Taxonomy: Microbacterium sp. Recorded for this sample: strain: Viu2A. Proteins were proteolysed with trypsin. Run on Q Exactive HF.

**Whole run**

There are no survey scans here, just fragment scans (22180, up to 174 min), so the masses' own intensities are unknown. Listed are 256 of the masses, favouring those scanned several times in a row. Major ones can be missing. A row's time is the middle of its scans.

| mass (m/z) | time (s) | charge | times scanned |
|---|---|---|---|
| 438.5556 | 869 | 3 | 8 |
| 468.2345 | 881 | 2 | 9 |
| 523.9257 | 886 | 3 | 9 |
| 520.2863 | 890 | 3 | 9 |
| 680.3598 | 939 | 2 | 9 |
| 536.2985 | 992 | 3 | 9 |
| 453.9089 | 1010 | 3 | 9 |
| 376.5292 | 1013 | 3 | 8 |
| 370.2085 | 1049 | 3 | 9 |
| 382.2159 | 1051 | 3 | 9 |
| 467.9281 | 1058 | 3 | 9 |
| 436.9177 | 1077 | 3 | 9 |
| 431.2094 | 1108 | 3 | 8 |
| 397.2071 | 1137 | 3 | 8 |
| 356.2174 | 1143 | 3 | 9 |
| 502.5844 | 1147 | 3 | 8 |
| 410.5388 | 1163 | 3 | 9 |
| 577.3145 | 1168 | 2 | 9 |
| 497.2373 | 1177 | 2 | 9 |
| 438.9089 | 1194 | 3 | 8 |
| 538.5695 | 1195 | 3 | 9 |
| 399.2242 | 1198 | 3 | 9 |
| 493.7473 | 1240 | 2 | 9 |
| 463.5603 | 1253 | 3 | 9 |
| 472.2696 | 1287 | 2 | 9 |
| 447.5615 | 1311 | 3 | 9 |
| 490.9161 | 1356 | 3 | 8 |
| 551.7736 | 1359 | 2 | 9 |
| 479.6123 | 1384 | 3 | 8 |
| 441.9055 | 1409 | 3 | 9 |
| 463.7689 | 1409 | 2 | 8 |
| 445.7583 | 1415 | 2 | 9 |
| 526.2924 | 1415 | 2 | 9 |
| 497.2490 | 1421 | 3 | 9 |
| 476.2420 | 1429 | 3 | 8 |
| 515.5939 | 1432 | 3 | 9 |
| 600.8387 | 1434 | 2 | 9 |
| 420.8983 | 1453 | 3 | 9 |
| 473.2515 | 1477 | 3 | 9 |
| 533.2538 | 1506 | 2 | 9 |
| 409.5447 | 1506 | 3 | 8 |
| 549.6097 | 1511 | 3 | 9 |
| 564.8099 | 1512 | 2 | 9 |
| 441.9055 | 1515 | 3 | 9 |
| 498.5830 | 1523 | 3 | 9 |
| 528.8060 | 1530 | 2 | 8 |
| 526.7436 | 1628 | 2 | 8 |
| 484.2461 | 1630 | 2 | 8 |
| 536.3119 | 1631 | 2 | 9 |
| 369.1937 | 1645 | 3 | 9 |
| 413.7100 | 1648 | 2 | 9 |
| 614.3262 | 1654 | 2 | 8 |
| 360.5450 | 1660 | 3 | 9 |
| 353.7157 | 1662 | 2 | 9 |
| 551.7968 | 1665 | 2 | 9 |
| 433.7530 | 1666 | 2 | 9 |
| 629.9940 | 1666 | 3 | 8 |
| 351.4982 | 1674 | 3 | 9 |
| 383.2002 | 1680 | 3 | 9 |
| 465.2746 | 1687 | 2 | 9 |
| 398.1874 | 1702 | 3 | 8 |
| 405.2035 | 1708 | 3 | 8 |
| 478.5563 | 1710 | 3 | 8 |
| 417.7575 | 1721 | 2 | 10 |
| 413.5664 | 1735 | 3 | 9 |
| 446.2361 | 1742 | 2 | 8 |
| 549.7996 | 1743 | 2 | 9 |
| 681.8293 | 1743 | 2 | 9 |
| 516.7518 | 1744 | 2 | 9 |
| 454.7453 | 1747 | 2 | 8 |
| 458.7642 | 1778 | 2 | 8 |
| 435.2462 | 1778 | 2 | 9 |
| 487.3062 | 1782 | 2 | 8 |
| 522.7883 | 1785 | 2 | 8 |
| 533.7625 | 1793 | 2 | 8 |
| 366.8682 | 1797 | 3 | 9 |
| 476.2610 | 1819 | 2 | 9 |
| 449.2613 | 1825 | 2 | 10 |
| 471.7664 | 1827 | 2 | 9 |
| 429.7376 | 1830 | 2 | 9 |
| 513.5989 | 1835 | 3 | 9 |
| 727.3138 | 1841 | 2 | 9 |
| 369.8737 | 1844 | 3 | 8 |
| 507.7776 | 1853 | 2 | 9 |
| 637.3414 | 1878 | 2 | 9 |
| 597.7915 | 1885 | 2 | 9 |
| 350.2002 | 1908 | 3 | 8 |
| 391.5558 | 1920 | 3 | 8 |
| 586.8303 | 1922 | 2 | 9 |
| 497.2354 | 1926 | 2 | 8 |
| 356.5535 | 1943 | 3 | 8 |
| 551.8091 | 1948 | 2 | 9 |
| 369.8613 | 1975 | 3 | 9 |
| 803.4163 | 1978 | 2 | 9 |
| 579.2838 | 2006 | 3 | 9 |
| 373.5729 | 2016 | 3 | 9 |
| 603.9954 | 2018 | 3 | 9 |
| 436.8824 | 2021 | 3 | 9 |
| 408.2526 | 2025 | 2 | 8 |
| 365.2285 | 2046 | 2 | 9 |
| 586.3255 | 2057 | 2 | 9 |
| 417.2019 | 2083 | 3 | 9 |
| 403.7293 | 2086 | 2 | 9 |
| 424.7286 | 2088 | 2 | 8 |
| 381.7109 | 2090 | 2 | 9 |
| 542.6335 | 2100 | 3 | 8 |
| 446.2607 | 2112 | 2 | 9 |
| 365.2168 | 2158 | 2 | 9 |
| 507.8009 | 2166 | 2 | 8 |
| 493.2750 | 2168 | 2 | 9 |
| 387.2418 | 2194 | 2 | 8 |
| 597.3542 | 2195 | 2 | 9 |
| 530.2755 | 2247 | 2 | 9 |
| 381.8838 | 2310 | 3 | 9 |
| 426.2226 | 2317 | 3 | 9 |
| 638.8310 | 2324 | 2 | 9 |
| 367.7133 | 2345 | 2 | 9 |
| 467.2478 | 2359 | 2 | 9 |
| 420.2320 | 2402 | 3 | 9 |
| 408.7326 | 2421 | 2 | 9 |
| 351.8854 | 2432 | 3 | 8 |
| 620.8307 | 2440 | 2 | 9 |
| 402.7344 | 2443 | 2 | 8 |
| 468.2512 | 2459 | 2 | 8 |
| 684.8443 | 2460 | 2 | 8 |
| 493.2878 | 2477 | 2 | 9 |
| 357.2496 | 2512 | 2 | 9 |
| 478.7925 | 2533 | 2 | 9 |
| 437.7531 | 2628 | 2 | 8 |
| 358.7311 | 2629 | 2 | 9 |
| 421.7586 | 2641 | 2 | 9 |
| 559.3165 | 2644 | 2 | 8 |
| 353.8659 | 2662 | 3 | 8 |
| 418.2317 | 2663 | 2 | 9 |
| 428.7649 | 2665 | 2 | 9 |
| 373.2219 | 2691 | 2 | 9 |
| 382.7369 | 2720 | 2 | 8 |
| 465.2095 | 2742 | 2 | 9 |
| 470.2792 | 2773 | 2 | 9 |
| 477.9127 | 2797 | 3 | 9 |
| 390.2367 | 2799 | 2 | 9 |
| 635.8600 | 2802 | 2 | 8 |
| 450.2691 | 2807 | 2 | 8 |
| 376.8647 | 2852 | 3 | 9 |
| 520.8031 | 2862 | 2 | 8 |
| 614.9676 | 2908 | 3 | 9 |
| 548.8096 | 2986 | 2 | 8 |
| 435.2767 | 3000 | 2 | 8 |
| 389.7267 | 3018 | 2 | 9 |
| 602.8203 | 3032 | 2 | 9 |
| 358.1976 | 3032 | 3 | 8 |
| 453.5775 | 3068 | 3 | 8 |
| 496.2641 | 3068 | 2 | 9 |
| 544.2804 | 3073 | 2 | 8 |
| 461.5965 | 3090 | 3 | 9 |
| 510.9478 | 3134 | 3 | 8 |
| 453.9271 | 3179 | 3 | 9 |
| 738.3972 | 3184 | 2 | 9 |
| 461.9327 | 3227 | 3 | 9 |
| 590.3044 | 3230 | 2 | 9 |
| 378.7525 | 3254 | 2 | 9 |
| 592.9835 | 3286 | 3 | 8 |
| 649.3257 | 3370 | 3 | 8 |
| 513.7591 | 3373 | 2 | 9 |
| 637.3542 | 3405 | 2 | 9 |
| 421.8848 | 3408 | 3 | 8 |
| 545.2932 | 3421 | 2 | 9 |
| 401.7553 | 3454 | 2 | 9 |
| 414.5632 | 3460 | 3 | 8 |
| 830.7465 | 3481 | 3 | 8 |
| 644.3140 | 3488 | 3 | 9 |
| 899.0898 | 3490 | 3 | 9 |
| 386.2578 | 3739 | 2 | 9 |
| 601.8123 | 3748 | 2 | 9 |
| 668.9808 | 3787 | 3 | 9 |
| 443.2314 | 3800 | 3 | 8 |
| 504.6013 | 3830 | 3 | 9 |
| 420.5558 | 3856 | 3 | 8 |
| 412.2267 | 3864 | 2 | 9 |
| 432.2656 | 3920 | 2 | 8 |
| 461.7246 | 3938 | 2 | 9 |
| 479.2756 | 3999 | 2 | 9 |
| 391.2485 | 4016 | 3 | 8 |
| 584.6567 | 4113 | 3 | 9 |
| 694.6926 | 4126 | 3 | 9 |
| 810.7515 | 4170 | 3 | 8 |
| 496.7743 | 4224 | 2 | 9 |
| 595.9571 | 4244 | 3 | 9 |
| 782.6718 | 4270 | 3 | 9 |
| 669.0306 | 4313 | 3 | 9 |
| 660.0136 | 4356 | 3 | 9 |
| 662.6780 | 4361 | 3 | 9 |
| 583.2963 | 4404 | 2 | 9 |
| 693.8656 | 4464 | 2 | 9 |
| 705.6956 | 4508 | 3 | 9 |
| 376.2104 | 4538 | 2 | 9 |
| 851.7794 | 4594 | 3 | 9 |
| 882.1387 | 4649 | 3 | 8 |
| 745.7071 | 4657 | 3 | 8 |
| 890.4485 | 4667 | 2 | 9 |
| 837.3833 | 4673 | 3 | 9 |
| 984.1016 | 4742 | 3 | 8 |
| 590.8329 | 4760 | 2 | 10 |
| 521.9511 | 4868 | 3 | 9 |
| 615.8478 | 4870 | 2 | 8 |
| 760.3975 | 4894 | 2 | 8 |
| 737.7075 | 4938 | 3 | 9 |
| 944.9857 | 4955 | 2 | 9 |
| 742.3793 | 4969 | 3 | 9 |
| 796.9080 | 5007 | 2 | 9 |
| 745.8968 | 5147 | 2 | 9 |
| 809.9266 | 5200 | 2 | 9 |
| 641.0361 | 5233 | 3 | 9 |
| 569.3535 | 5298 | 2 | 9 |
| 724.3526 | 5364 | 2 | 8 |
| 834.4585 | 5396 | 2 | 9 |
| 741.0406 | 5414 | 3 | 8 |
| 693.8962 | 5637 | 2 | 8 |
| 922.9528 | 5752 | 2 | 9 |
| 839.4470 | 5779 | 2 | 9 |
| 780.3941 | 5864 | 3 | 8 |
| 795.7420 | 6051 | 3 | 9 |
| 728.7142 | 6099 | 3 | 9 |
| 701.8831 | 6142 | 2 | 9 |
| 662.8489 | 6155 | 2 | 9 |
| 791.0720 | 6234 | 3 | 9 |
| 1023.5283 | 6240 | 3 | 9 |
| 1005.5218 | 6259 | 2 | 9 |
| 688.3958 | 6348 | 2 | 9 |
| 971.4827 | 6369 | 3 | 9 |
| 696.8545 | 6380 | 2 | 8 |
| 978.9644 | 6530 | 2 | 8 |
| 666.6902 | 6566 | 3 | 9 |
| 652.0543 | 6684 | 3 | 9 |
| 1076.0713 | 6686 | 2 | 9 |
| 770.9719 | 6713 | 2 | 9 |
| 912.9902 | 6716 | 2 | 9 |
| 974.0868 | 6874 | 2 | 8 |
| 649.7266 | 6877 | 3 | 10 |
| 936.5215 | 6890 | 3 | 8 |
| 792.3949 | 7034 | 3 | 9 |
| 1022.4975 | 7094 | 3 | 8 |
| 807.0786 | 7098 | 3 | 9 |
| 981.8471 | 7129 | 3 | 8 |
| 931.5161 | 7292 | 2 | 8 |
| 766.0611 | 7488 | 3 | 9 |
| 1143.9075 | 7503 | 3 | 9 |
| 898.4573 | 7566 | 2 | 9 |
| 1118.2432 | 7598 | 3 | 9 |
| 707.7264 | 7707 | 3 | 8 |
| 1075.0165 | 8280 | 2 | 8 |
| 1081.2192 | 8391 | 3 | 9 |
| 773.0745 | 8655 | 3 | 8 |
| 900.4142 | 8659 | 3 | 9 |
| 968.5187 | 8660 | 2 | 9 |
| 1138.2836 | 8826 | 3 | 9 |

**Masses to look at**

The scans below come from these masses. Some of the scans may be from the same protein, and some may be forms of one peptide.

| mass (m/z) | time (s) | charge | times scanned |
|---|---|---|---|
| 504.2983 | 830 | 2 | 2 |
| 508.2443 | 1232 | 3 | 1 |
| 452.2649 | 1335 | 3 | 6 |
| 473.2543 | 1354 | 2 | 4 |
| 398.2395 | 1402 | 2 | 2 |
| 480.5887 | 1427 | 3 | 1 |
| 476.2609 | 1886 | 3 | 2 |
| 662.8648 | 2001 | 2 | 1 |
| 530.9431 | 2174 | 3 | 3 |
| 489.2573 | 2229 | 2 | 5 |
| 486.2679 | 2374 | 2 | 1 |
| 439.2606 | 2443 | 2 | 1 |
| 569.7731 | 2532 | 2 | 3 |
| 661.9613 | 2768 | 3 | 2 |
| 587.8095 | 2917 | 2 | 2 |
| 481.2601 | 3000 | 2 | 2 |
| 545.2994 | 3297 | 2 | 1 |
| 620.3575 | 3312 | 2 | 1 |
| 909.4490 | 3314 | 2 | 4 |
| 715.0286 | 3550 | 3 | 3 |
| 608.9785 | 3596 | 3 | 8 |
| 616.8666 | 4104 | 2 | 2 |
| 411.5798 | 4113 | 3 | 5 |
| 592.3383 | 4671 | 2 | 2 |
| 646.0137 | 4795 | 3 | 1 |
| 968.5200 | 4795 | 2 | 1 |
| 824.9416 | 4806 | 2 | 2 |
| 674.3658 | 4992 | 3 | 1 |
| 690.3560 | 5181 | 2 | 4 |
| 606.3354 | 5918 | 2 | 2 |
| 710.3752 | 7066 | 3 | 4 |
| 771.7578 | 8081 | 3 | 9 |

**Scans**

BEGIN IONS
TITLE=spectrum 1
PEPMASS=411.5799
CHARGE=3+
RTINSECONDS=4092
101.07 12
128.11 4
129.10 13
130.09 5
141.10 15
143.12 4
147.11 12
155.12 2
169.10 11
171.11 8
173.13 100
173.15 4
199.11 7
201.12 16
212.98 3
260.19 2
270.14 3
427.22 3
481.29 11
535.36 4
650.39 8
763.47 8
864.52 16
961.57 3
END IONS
Peak identities:
147.11	y1 +K
260.19	y2 +L
535.36	y4 +KF
650.39	y5 +D
763.47	y6 +L
864.52	y7 +T
961.57	y8 +P
481.29	y8++
201.12	b2 +TV
129.10	y1-H2O
130.09	y1-NH3
173.13	a2
141.10	int. AP-CO
143.12	int. VA-CO
169.10	int. AP
171.11	int. VA
199.11	int. PT
Proposed peptide: TVAPTLDKFLK
Est. probability: 99%
Protein: 30S ribosomal protein S6 (rpsF, A0ACD4B662, Microbacterium maritypicum)

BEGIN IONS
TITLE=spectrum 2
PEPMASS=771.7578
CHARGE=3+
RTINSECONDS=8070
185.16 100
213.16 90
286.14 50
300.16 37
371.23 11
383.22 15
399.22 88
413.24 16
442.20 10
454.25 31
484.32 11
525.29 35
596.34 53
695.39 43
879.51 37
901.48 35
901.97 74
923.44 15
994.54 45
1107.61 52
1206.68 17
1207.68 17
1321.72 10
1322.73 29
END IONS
Peak identities: no ion series assigned
Proposed peptide: none found

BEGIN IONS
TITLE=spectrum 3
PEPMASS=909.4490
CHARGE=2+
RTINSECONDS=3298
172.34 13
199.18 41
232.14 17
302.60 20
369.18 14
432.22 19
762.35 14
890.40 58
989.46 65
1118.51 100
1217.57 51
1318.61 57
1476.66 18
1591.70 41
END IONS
Peak identities:
232.14	y2 +GR
432.22	y4 +AE
762.35	y7 +NTD
890.40	y8 +Q
989.46	y9 +V
1118.51	y10 +E
1217.57	y11 +V
1318.61	y12 +T
1591.70	y15 +DGT
199.18	a2
Proposed peptide: ILDGTTVEVQNTDAEGR
Est. probability: 99%
Protein: Probable cytosol aminopeptidase (pepA, A0AAJ5VE59, Microbacterium maritypicum)

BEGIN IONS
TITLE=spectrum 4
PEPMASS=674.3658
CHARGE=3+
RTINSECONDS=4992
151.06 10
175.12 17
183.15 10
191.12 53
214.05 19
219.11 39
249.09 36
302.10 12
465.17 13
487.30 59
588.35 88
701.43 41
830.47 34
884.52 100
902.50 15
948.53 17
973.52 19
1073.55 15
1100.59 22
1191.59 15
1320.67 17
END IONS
Peak identities:
175.12	y1 +R
487.30	y4 +AQL
588.35	y5 +T
701.43	y6 +L
830.47	y7 +E
1073.55	y10 +AGD
219.11	b2 +FA
948.53	b8
1320.67	b12
191.12	a2
302.10	int. GDE
Proposed peptide: FAYTRPIVAGDELTAQLR
Est. probability: 90%
Protein: UPF0336 protein F6W70_03100 (F6W70_03100, A0AAD3X3A7, Microbacterium maritypicum)

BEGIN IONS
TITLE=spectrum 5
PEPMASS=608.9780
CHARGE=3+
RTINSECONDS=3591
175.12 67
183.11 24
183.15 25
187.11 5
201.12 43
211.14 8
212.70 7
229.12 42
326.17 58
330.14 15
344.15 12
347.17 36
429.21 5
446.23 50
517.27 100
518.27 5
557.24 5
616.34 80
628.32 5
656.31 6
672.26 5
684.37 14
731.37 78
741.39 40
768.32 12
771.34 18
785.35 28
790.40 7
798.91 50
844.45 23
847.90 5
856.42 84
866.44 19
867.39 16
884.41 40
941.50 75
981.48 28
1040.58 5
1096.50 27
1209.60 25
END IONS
Peak identities:
175.12	y1 +R
347.17	y3 +GD
446.23	y4 +V
517.27	y5 +A
616.34	y6 +V
731.37	y7 +D
844.45	y8 +L
941.50	y9 +P
1040.58	y10 +V
684.37	y13++ +GNR
741.39	y14++ +N
798.91	y15++ +D
856.42	y16++ +D
229.12	b2 +ID
344.15	b3 +D
785.35	b7
884.41	b8 +V
981.48	b9 +P
1209.60	b11 +LD
330.14	y3-NH3
429.21	y4-NH3
790.40	y15-NH3++
847.90	y16-NH3++
768.32	b7-NH3
867.39	b8-NH3
201.12	a2
183.15	int. PL-CO
211.14	int. PL
326.17	int. PLD
Proposed peptide: IDDNGNRVPLDVAVGDR
Est. probability: 99%
Protein: Co-chaperone GroES (groES, A0ACD4B8W6, Microbacterium maritypicum)

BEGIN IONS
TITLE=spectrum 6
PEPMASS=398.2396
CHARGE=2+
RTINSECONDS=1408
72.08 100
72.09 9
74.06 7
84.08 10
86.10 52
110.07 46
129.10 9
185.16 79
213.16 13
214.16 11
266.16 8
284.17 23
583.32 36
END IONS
Peak identities:
284.17	y2 +HK
583.32	y5 +DAL
213.16	b2 +VL
129.10	y1-H2O
266.16	y2-H2O
185.16	a2
72.08	Imm-V
84.08	Imm-K-NH3
86.10	Imm-L/I
110.07	Imm-H
Proposed peptide: VLDALHK
Est. probability: 90%
Protein: Succinate dehydrogenase iron-sulfur subunit (NMQ05_06185, A0ACD4B9V7, Microbacterium maritypicum)

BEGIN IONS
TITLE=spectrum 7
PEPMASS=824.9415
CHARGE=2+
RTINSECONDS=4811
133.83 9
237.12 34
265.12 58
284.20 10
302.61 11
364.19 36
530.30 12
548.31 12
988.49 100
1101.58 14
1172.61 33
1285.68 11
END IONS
Peak identities:
988.49	y8
1101.58	y9 +L
1172.61	y10 +A
1285.68	y11 +I
265.12	b2 +TY
364.19	b3 +V
548.31	b5 +IA
530.30	b5-H2O
237.12	a2
284.20	int. VIA
Proposed peptide: TYVIALPC[Carbamidomethyl]VDVKDR
Est. probability: 90%
Protein: Ferredoxin family protein (NMQ05_11790, A0ACD4B2L4, Microbacterium maritypicum)

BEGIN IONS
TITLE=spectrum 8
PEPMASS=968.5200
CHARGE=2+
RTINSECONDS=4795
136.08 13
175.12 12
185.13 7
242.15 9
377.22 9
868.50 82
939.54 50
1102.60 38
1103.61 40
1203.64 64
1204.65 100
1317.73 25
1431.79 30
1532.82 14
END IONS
Peak identities:
175.12	y1 +R
868.50	y8
939.54	y9 +A
1102.60	y10 +Y
1203.64	y11 +T
185.13	b2 +AL
242.15	b3 +G
136.08	Imm-Y
1103.61	y10 iso1
Proposed peptide: ALGYTNITYAPAGQVIQR
Est. probability: 90%
Protein: Iron-sulfur cluster-binding protein, RIESKE family (F6W70_08500, A0A4Y4B5T9, Microbacterium maritypicum)

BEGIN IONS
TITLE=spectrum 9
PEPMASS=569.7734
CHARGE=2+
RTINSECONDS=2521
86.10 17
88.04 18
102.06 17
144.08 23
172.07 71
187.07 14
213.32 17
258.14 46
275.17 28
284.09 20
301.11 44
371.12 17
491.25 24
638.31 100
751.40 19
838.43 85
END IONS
Peak identities:
275.17	y2 +QK
491.25	y4 +TD
638.31	y5 +F
751.40	y6 +I
838.43	y7 +S
172.07	b2 +NG
301.11	b3 +E
258.14	y2-NH3
284.09	b3-NH3
371.12	b4-NH3
144.08	a2
187.07	int. GE
86.10	Imm-L/I
88.04	Imm-D
102.06	Imm-E
Proposed peptide: NGESIFTDQK
Est. probability: 99%
Protein: Iron-sulfur cluster-binding protein, RIESKE family (F6W70_08500, A0A4Y4B5T9, Microbacterium maritypicum)

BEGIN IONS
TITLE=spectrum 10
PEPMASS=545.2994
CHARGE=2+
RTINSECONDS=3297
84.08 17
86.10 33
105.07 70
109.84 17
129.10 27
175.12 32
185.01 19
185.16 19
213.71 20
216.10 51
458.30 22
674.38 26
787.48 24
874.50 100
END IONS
Peak identities:
175.12	y1 +R
458.30	y4 +LAV
674.38	y6 +TD
874.50	y8 +SL
216.10	b2 +SQ
86.10	Imm-L/I
Proposed peptide: SQSLTDLAVR
Est. probability: 99%
Protein: Kynureninase (PWF71_14335, A0AAJ6AMB6, Microbacterium maritypicum)

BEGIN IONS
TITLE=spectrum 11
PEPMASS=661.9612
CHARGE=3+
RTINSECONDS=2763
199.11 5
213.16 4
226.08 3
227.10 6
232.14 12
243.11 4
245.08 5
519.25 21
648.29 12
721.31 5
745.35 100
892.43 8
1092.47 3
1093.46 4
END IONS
Peak identities:
232.14	y2 +GR
519.25	y5 +SAE
648.29	y6 +E
745.35	y7 +P
892.43	y8 +F
721.31	b6
1092.47	b9 +ENQ
199.11	int. PE-CO
227.10	int. PE
243.11	int. NQ
245.08	int. DE
Proposed peptide: TDKNFDENQFPESAEGR
Est. probability: 90%
Protein: Protein GrpE (grpE, A0AAJ5VAQ6, Microbacterium maritypicum)

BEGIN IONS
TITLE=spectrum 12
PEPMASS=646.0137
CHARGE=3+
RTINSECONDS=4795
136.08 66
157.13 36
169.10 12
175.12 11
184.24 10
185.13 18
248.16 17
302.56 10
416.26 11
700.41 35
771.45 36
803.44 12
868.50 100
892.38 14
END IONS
The same neutral mass as scan 8, at another charge and at about the same time. Shared peaks include scan 8's b2, y1 and y8.
Peak identities:
175.12	y1 +R
416.26	y3 +IQ
700.41	y6 +GQV
771.45	y7 +A
868.50	y8 +P
185.13	b2 +AL
157.13	a2
169.10	int. AP
136.08	Imm-Y
Proposed peptide: ALGYTNITYAPAGQVIQR
Est. probability: 90%
Protein: Iron-sulfur cluster-binding protein, RIESKE family (F6W70_08500, A0A4Y4B5T9, Microbacterium maritypicum)

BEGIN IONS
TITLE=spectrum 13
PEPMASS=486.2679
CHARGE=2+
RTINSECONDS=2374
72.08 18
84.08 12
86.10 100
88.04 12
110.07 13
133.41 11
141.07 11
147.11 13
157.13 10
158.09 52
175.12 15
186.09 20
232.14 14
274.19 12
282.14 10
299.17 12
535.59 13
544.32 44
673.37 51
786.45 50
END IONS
Peak identities:
175.12	y1 +R
232.14	y2 +G
544.32	y5 +AQI
673.37	y6 +E
786.45	y7 +L
186.09	b2 +NA
299.17	b3 +L
282.14	b3-NH3
158.09	a2
86.10	Imm-L/I
Proposed peptide: NALEAQIGR
Est. probability: 99%
Protein: Rhodanese-related sulfurtransferase (NMQ05_14035, A0ACD4B3K4, Microbacterium maritypicum)

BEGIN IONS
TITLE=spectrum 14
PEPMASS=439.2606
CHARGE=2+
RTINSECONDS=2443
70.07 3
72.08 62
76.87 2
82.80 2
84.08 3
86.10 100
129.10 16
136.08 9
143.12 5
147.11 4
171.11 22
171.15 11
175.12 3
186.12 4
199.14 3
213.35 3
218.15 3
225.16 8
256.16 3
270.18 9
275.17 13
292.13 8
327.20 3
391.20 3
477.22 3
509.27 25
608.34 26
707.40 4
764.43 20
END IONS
Peak identities:
147.11	y1 +K
218.15	y2 +A
275.17	y3 +G
509.27	y5 +AY
608.34	y6 +V
707.40	y7 +V
764.43	y8 +G
171.11	b2 +LG
270.18	b3 +V
129.10	y1-H2O
143.12	a2
171.15	int. VV-CO
199.14	int. VV
256.16	int. GVV
292.13	int. AYG
327.20	int. GVVA
391.20	int. VAYG
72.08	Imm-V
84.08	Imm-K-NH3
86.10	Imm-L/I
136.08	Imm-Y
Proposed peptide: LGVVAYGAK
Est. probability: 99%
Protein: Protein GrpE (grpE, A0AAJ5VAQ6, Microbacterium maritypicum)

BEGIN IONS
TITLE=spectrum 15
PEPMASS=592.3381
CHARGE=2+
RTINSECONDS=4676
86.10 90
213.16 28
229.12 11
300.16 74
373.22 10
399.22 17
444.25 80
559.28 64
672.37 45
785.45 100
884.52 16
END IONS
Peak identities:
373.22	y3 +PTR
444.25	y4 +A
559.28	y5 +D
672.37	y6 +L
785.45	y7 +L
884.52	y8 +V
300.16	b3 +ADL
399.22	b4 +V
213.16	int. LV
229.12	int. DL
86.10	Imm-L/I
Proposed peptide: ADLVLLDAPTR
Est. probability: 99%
Protein: Imidazolonepropionase (hutI, A0AAD3X1T7, Microbacterium maritypicum)

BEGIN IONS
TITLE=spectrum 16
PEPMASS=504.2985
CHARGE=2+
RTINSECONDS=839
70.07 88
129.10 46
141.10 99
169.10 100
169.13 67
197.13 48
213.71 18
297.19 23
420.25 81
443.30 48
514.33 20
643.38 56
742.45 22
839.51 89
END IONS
Peak identities:
443.30	y4
514.33	y5 +A
643.38	y6 +E
742.45	y7 +V
839.51	y8 +P
420.25	y8++
169.10	b2 +PA
129.10	y1-H2O
141.10	a2
169.13	int. PV-CO
197.13	int. PV
297.19	int. PAK
70.07	Imm-P
Proposed peptide: PAPVEAPAKK
Est. probability: 99%
Protein: Large ribosomal subunit protein uL29 (rpmC, A0A4Y4B184, Microbacterium maritypicum)

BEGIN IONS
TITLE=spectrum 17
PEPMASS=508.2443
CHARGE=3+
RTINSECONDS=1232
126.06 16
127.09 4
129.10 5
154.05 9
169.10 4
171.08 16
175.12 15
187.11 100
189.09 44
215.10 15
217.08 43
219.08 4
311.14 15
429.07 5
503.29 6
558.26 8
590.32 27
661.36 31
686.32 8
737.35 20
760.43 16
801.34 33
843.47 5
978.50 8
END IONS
Peak identities:
175.12	y1 +R
503.29	y4 +EAK
590.32	y5 +S
661.36	y6 +A
760.43	y7 +V
978.50	y9 +AM[Oxidation]
217.08	b2 +SE
843.47	y8-CH4SO
189.09	a2
219.08	int. AM[Oxidation]
Proposed peptide: SEEAQAM[Oxidation]VASEAKR
Est. probability: 99%
Protein: 30S ribosomal protein S6 (rpsF, A0ACD4B662, Microbacterium maritypicum)

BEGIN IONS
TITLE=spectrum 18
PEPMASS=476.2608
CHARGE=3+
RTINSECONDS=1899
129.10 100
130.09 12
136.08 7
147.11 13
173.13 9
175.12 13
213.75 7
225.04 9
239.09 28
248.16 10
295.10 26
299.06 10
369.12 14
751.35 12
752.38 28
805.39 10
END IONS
Peak identities:
175.12	y1 +R
Proposed peptide: KVMLAGAM[Oxidation]IHSPR
Est. probability: 40%
Lower-ranked matches: KVM[Oxidation]LAGAMIHSPR (prob. 20%); something unlisted (prob. 40%)
Too few site-determining ions to place the modification firmly.
Protein: ABC transporter domain-containing protein (MTE01_20290, A0A4Y3QLF7, Microbacterium testaceum), if the peptide is right

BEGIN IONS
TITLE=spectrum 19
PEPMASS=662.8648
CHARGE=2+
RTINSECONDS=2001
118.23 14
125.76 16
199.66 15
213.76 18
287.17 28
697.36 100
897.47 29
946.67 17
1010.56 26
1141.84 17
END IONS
Peak identities:
697.36	y7
897.47	y9 +TV
1010.56	y10 +L
Proposed peptide: GTGVLTVPGSHTAK
Est. probability: 60%
Lower-ranked matches: something unlisted (prob. 40%)
Protein: FAD-dependent oxidoreductase (F6W70_01305, A0AAD3ZYK8, Microbacterium maritypicum), if the peptide is right

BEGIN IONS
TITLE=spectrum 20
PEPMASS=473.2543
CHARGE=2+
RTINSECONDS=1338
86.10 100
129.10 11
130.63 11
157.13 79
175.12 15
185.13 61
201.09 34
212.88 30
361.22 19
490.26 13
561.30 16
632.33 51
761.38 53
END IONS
Peak identities:
175.12	y1 +R
361.22	y3 +SV
490.26	y4 +E
561.30	y5 +A
632.33	y6 +A
761.38	y7 +E
185.13	b2 +LA
157.13	a2
201.09	int. AE
86.10	Imm-L/I
Proposed peptide: LAEAAESVR
Est. probability: 99%
Protein: Shikimate dehydrogenase (NMQ05_16025, A0ACD4B4L0, Microbacterium maritypicum)

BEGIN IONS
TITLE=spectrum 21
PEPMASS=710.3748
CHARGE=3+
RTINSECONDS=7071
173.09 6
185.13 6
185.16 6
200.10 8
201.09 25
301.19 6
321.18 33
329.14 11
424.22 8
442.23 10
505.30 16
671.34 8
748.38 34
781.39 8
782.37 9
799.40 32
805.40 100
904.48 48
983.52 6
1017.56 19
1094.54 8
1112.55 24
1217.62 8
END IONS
Peak identities:
321.18	y3 +SSK
505.30	y5 +AL
748.38	y8 +GAD
805.40	y9 +G
904.48	y10 +V
1017.56	y11 +I
1217.62	y13 +AE
200.10	b2 +QA
329.14	b3 +E
442.23	b4 +I
671.34	b6 +TQ
799.40	b7 +Q
983.52	b9 +IA
1112.55	b10 +E
424.22	b4-H2O
781.39	b7-H2O
782.37	b7-NH3
1094.54	b10-H2O
173.09	int. AE-CO
185.13	int. IA
201.09	int. AE
Proposed peptide: QAEITQQIAEIVGGADALSSK
Est. probability: 99%
Protein: F0F1 ATP synthase subunit gamma (NMQ05_10725, A0ACD4B256, Microbacterium maritypicum)

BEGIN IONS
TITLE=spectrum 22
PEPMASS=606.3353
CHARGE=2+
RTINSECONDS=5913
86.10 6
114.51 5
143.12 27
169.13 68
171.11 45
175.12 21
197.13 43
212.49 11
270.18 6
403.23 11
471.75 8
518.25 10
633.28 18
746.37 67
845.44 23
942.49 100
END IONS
Peak identities:
175.12	y1 +R
403.23	y3 +LD
518.25	y4 +D
633.28	y5 +D
746.37	y6 +L
845.44	y7 +V
942.49	y8 +P
471.75	y8++
171.11	b2 +GL
270.18	b3 +V
143.12	a2
169.13	int. VP-CO
197.13	int. VP
86.10	Imm-L/I
Proposed peptide: GLVPVLDDLDR
Est. probability: 99%
Protein: Protein GrpE (grpE, A0AAJ5VAQ6, Microbacterium maritypicum)

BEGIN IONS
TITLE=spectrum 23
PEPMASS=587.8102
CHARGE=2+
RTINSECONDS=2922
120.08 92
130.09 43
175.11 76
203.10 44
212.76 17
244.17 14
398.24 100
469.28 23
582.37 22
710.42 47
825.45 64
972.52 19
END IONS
Peak identities:
244.17	y2 +PK
398.24	y4 +PG
469.28	y5 +A
582.37	y6 +I
710.42	y8 +GA
825.45	y9 +D
972.52	y10 +F
203.10	b2 +TT
130.09	y1-NH3
175.11	a2
120.08	Imm-F
Proposed peptide: TTFDGAIAPGPK
Est. probability: 99%
Protein: Amino acid ABC transporter substrate-binding protein (F6W70_00125, A0A4Y4B4Z8, Microbacterium maritypicum)

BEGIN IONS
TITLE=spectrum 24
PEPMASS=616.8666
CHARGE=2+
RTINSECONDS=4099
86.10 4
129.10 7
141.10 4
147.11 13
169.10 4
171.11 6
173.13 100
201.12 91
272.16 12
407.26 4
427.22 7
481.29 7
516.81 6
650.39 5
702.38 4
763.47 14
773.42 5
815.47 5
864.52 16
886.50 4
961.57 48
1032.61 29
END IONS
Same neutral mass as scan 1, at another charge and at about the same time. The peaks in common include scan 1's b2, y1, y5, y6, y7, y8 and y8++.
Peak identities:
147.11	y1 +K
407.26	y3 +FL
650.39	y5 +DK
763.47	y6 +L
864.52	y7 +T
961.57	y8 +P
481.29	y8++
1032.61	y9 +A
516.81	y9++
201.12	b2 +TV
272.16	b3 +A
129.10	y1-H2O
173.13	a2
141.10	int. AP-CO
169.10	int. AP
171.11	int. VA
427.22	int. PTLD
86.10	Imm-L/I
Proposed peptide: TVAPTLDKFLK
Est. probability: 99%
Protein: 30S ribosomal protein S6 (rpsF, A0ACD4B662, Microbacterium maritypicum)

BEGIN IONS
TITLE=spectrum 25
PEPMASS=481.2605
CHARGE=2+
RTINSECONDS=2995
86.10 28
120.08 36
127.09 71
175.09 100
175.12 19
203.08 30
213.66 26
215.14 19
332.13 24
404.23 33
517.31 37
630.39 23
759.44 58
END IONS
Peak identities:
175.12	y1 +R
404.23	y4 +AAS
517.31	y5 +I
630.39	y6 +L
759.44	y7 +E
203.08	b2 +AM
332.13	b3 +E
175.09	a2
86.10	Imm-L/I
Proposed peptide: AMELIAASR
Est. probability: 99%
Protein: F0F1 ATP synthase subunit gamma (NMQ05_10725, A0ACD4B256, Microbacterium maritypicum)

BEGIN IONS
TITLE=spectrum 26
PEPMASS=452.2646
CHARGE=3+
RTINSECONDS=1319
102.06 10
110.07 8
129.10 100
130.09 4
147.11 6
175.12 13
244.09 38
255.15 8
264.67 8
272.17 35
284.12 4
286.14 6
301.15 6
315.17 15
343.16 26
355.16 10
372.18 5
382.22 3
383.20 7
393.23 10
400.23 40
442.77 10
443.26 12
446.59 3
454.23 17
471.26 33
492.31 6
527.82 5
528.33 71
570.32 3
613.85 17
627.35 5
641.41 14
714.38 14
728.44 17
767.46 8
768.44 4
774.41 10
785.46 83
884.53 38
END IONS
Peak identities:
175.12	y1 +R
272.17	y2 +P
400.23	y3 +Q
528.33	y4 +K
264.67	y4++
641.41	y5 +I
728.44	y6 +S
785.46	y7 +G
393.23	y7++
884.53	y8 +V
442.77	y8++
492.31	y9++ +V
527.82	y10++ +A
613.85	y12++ +GD
301.15	b3 +KGD
372.18	b4 +A
471.26	b5 +V
570.32	b6 +V
627.35	b7 +G
714.38	b8 +S
255.15	y2-NH3
382.22	y3-H2O
383.20	y3-NH3
767.46	y7-H2O
768.44	y7-NH3
284.12	b3-NH3
355.16	b4-NH3
454.23	b5-NH3
443.26	a5
446.59	parent-NH3+++
244.09	int. GDA
286.14	int. DAV
343.16	int. GDAV
Proposed peptide: KGDAVVGSIKQPR
Est. probability: 99%
Protein: Transcription termination factor Rho (rho, A0A4Y4B8I8, Microbacterium maritypicum)

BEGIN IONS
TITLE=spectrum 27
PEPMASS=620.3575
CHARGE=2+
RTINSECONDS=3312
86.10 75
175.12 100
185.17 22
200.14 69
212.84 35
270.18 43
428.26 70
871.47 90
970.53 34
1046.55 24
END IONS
Peak identities:
175.12	y1 +R
428.26	y4 +PGV
871.47	y8
970.53	y9 +V
270.18	b3 +GVL
86.10	Imm-L/I
Proposed peptide: GVLVSQVEPGVR
Est. probability: 90%
Protein: glycine dehydrogenase (aminomethyl-transferring) (F6W70_11045, A0AAD3ZY13, Microbacterium maritypicum)

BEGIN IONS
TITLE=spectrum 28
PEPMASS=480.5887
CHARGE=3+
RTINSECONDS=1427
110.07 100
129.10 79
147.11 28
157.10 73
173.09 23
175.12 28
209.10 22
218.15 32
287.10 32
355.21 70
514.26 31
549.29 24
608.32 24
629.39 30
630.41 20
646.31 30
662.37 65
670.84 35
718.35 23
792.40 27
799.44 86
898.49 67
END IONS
Peak identities:
147.11	y1 +K
218.15	y2 +A
355.21	y3 +H
549.29	y5 +GH
662.37	y6 +L
799.44	y7 +H
898.49	y8 +V
670.84	y13++
157.10	b2 +VG
129.10	a2
209.10	int. HA
287.10	int. DGN
110.07	Imm-H
Proposed peptide: VGDGNVVHLGHHAK
Est. probability: 99%
Protein: 3-hydroxybenzoate 4-monooxygenase (F6W70_14600, A0AAD3ZYF2, Microbacterium maritypicum)

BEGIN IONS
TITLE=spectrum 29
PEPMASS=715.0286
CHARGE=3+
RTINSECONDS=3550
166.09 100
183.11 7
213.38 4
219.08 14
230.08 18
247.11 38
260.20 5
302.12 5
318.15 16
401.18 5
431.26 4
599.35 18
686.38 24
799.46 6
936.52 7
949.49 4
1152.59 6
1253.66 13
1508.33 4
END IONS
Peak identities:
260.20	y2 +IK
431.26	y4 +GN
599.35	y6 +PA
686.38	y7 +S
799.46	y8 +I
936.52	y9 +H
1152.59	y11 +TD
1253.66	y12 +T
247.11	b2 +VM[Oxidation]
318.15	b3 +A
183.11	b2-CH4SO
401.18	b4-H2O
219.08	int. M[Oxidation]A
Proposed peptide: VM[Oxidation]ATLGDSVTTDHISPAGNIK
Est. probability: 99%
Protein: Aconitate hydratase A (F6W70_08850, A0AAD3X587, Microbacterium maritypicum)

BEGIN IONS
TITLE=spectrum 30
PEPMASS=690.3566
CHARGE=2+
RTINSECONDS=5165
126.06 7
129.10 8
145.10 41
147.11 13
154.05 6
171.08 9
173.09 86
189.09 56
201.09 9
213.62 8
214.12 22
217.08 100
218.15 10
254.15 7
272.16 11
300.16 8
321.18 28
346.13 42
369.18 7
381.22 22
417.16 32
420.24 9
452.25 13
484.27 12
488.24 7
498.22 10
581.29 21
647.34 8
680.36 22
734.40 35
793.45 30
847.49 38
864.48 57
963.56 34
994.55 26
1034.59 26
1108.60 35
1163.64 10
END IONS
Peak identities:
147.11	y1 +K
218.15	y2 +A
381.22	y3 +Y
452.25	y4 +A
581.29	y5 +E
680.36	y6 +V
793.45	y7 +L
864.48	y8 +A
963.56	y9 +V
1034.59	y10 +A
1163.64	y11 +E
217.08	b2 +SE
346.13	b3 +E
417.16	b4 +A
129.10	y1-H2O
498.22	b5-H2O
189.09	a2
201.09	int. EA
Proposed peptide: SEEAVALVEAYAK
Est. probability: 99%
Protein: Aconitate hydratase A (F6W70_08850, A0AAD3X587, Microbacterium maritypicum)
Likely also present: TAVNFLTNVVSSK [z=2] - b2 173.09, b3 272.16, y3 321.18, y4 420.24, y8 847.49, y10 1108.60

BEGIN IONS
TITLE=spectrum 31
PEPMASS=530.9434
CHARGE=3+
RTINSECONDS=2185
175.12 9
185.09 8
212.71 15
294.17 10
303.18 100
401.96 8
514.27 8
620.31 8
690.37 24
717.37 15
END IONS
Peak identities:
175.12	y1 +R
620.31	y5
717.37	y6 +P
294.17	b2 +RH
690.37	b6
Proposed peptide: RHPGLEPSPYQPGR
Est. probability: 90%
Protein: Phosphatidylglycerol--prolipoprotein diacylglyceryl transferase (lgt, A0AAJ5VE84, Microbacterium maritypicum)

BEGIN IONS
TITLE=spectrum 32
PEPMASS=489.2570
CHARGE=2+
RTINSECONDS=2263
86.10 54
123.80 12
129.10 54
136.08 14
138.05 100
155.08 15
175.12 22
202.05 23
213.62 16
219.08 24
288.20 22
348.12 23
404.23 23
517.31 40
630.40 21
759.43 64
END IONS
Compared with scan 25, the neutral mass is about 15.99 Da heavier. The peaks in common include that scan's y1, y4, y5, y6 and y7. Moved by the same mass: scan 25's b2 to 219.08, b3 to 348.12.
Peak identities:
175.12	y1 +R
404.23	y4 +AAS
517.31	y5 +I
630.40	y6 +L
759.43	y7 +E
219.08	b2 +AM[Oxidation]
348.12	b3 +E
155.08	b2-CH4SO
86.10	Imm-L/I
Proposed peptide: AM[Oxidation]ELIAASR
Est. probability: 99%
Protein: F0F1 ATP synthase subunit gamma (NMQ05_10725, A0ACD4B256, Microbacterium maritypicum)

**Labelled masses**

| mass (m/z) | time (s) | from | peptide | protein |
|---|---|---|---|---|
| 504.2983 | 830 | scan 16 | PAPVEAPAKK | rpmC |
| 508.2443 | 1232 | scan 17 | SEEAQAM[Oxidation]VASEAKR | rpsF |
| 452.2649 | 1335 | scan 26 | KGDAVVGSIKQPR | rho |
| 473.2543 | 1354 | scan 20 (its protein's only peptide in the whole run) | LAEAAESVR | Shikimate dehydrogenase (A0ACD4B4L0) (rests on one peptide) |
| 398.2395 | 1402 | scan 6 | VLDALHK | Succinate dehydrogenase iron-sulfur subunit (A0ACD4B9V7) |
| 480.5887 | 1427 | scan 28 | VGDGNVVHLGHHAK | 3-hydroxybenzoate 4-monooxygenase (A0AAD3ZYF2) |
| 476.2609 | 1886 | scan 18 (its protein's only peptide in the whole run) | KVMLAGAM[Oxidation]IHSPR (only a guess) | ABC transporter domain-containing protein (A0A4Y3QLF7), if the peptide is right (rests on one peptide) |
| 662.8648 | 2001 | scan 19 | GTGVLTVPGSHTAK (uncertain) | FAD-dependent oxidoreductase (A0AAD3ZYK8), if the peptide is right |
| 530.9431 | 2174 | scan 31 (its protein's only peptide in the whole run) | RHPGLEPSPYQPGR | lgt (rests on one peptide) |
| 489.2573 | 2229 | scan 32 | AM[Oxidation]ELIAASR | F0F1 ATP synthase subunit gamma (A0ACD4B256) |
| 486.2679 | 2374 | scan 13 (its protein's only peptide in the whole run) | NALEAQIGR | Rhodanese-related sulfurtransferase (A0ACD4B3K4) (rests on one peptide) |
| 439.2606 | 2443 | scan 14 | LGVVAYGAK | grpE |
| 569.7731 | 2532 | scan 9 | NGESIFTDQK | Iron-sulfur cluster-binding protein, RIESKE family (A0A4Y4B5T9) |
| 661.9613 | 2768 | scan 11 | TDKNFDENQFPESAEGR | grpE |
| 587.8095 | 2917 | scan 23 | TTFDGAIAPGPK | Amino acid ABC transporter substrate-binding protein (A0A4Y4B4Z8) |
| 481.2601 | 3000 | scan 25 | AMELIAASR | F0F1 ATP synthase subunit gamma (A0ACD4B256) |
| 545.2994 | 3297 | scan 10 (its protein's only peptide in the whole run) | SQSLTDLAVR | Kynureninase (A0AAJ6AMB6) (rests on one peptide) |
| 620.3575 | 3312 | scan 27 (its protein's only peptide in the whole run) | GVLVSQVEPGVR | glycine dehydrogenase (aminomethyl-transferring) (A0AAD3ZY13) (rests on one peptide) |
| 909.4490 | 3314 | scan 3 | ILDGTTVEVQNTDAEGR | pepA |
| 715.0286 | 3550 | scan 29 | VM[Oxidation]ATLGDSVTTDHISPAGNIK | Aconitate hydratase A (A0AAD3X587) |
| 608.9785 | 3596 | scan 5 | IDDNGNRVPLDVAVGDR | groES |
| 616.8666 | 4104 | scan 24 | TVAPTLDKFLK | rpsF |
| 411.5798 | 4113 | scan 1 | TVAPTLDKFLK | rpsF |
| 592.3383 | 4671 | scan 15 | ADLVLLDAPTR | hutI |
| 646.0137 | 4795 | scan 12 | ALGYTNITYAPAGQVIQR | Iron-sulfur cluster-binding protein, RIESKE family (A0A4Y4B5T9) |
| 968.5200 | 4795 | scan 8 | ALGYTNITYAPAGQVIQR | Iron-sulfur cluster-binding protein, RIESKE family (A0A4Y4B5T9) |
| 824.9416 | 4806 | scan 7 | TYVIALPC[Carbamidomethyl]VDVKDR | Ferredoxin family protein (A0ACD4B2L4) |
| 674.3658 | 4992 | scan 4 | FAYTRPIVAGDELTAQLR | UPF0336 protein F6W70_03100 (A0AAD3X3A7) |
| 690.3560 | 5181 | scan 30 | SEEAVALVEAYAK | Aconitate hydratase A (A0AAD3X587) |
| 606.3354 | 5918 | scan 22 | GLVPVLDDLDR | grpE |
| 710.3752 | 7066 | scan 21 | QAEITQQIAEIVGGADALSSK | F0F1 ATP synthase subunit gamma (A0ACD4B256) |
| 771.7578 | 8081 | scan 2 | unknown | - |

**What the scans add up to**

- Scans 1, 17 and 24: 2 peptides of 30S ribosomal protein S6 (rpsF, A0ACD4B662, Microbacterium maritypicum). These scans cover residues 19-29 and 94-107 of its 122 residues.
- Scans 8, 9 and 12: 2 peptides of Iron-sulfur cluster-binding protein, RIESKE family (F6W70_08500, A0A4Y4B5T9, Microbacterium maritypicum). These scans cover residues 96-113 and 239-248 of its 525 residues.
- Scans 11, 14 and 22: 3 peptides of Protein GrpE (grpE, A0AAJ5VAQ6, Microbacterium maritypicum). These scans cover residues 2-18, 120-130 and 157-165 of its 217 residues.
- Scans 21, 25 and 32: 2 peptides of F0F1 ATP synthase subunit gamma (NMQ05_10725, A0ACD4B256, Microbacterium maritypicum). These scans cover residues 24-32 and 278-298 of its 298 residues.
- Scans 29 and 30: 2 peptides of Aconitate hydratase A (F6W70_08850, A0AAD3X587, Microbacterium maritypicum). These scans cover residues 329-341 and 702-722 of its 944 residues.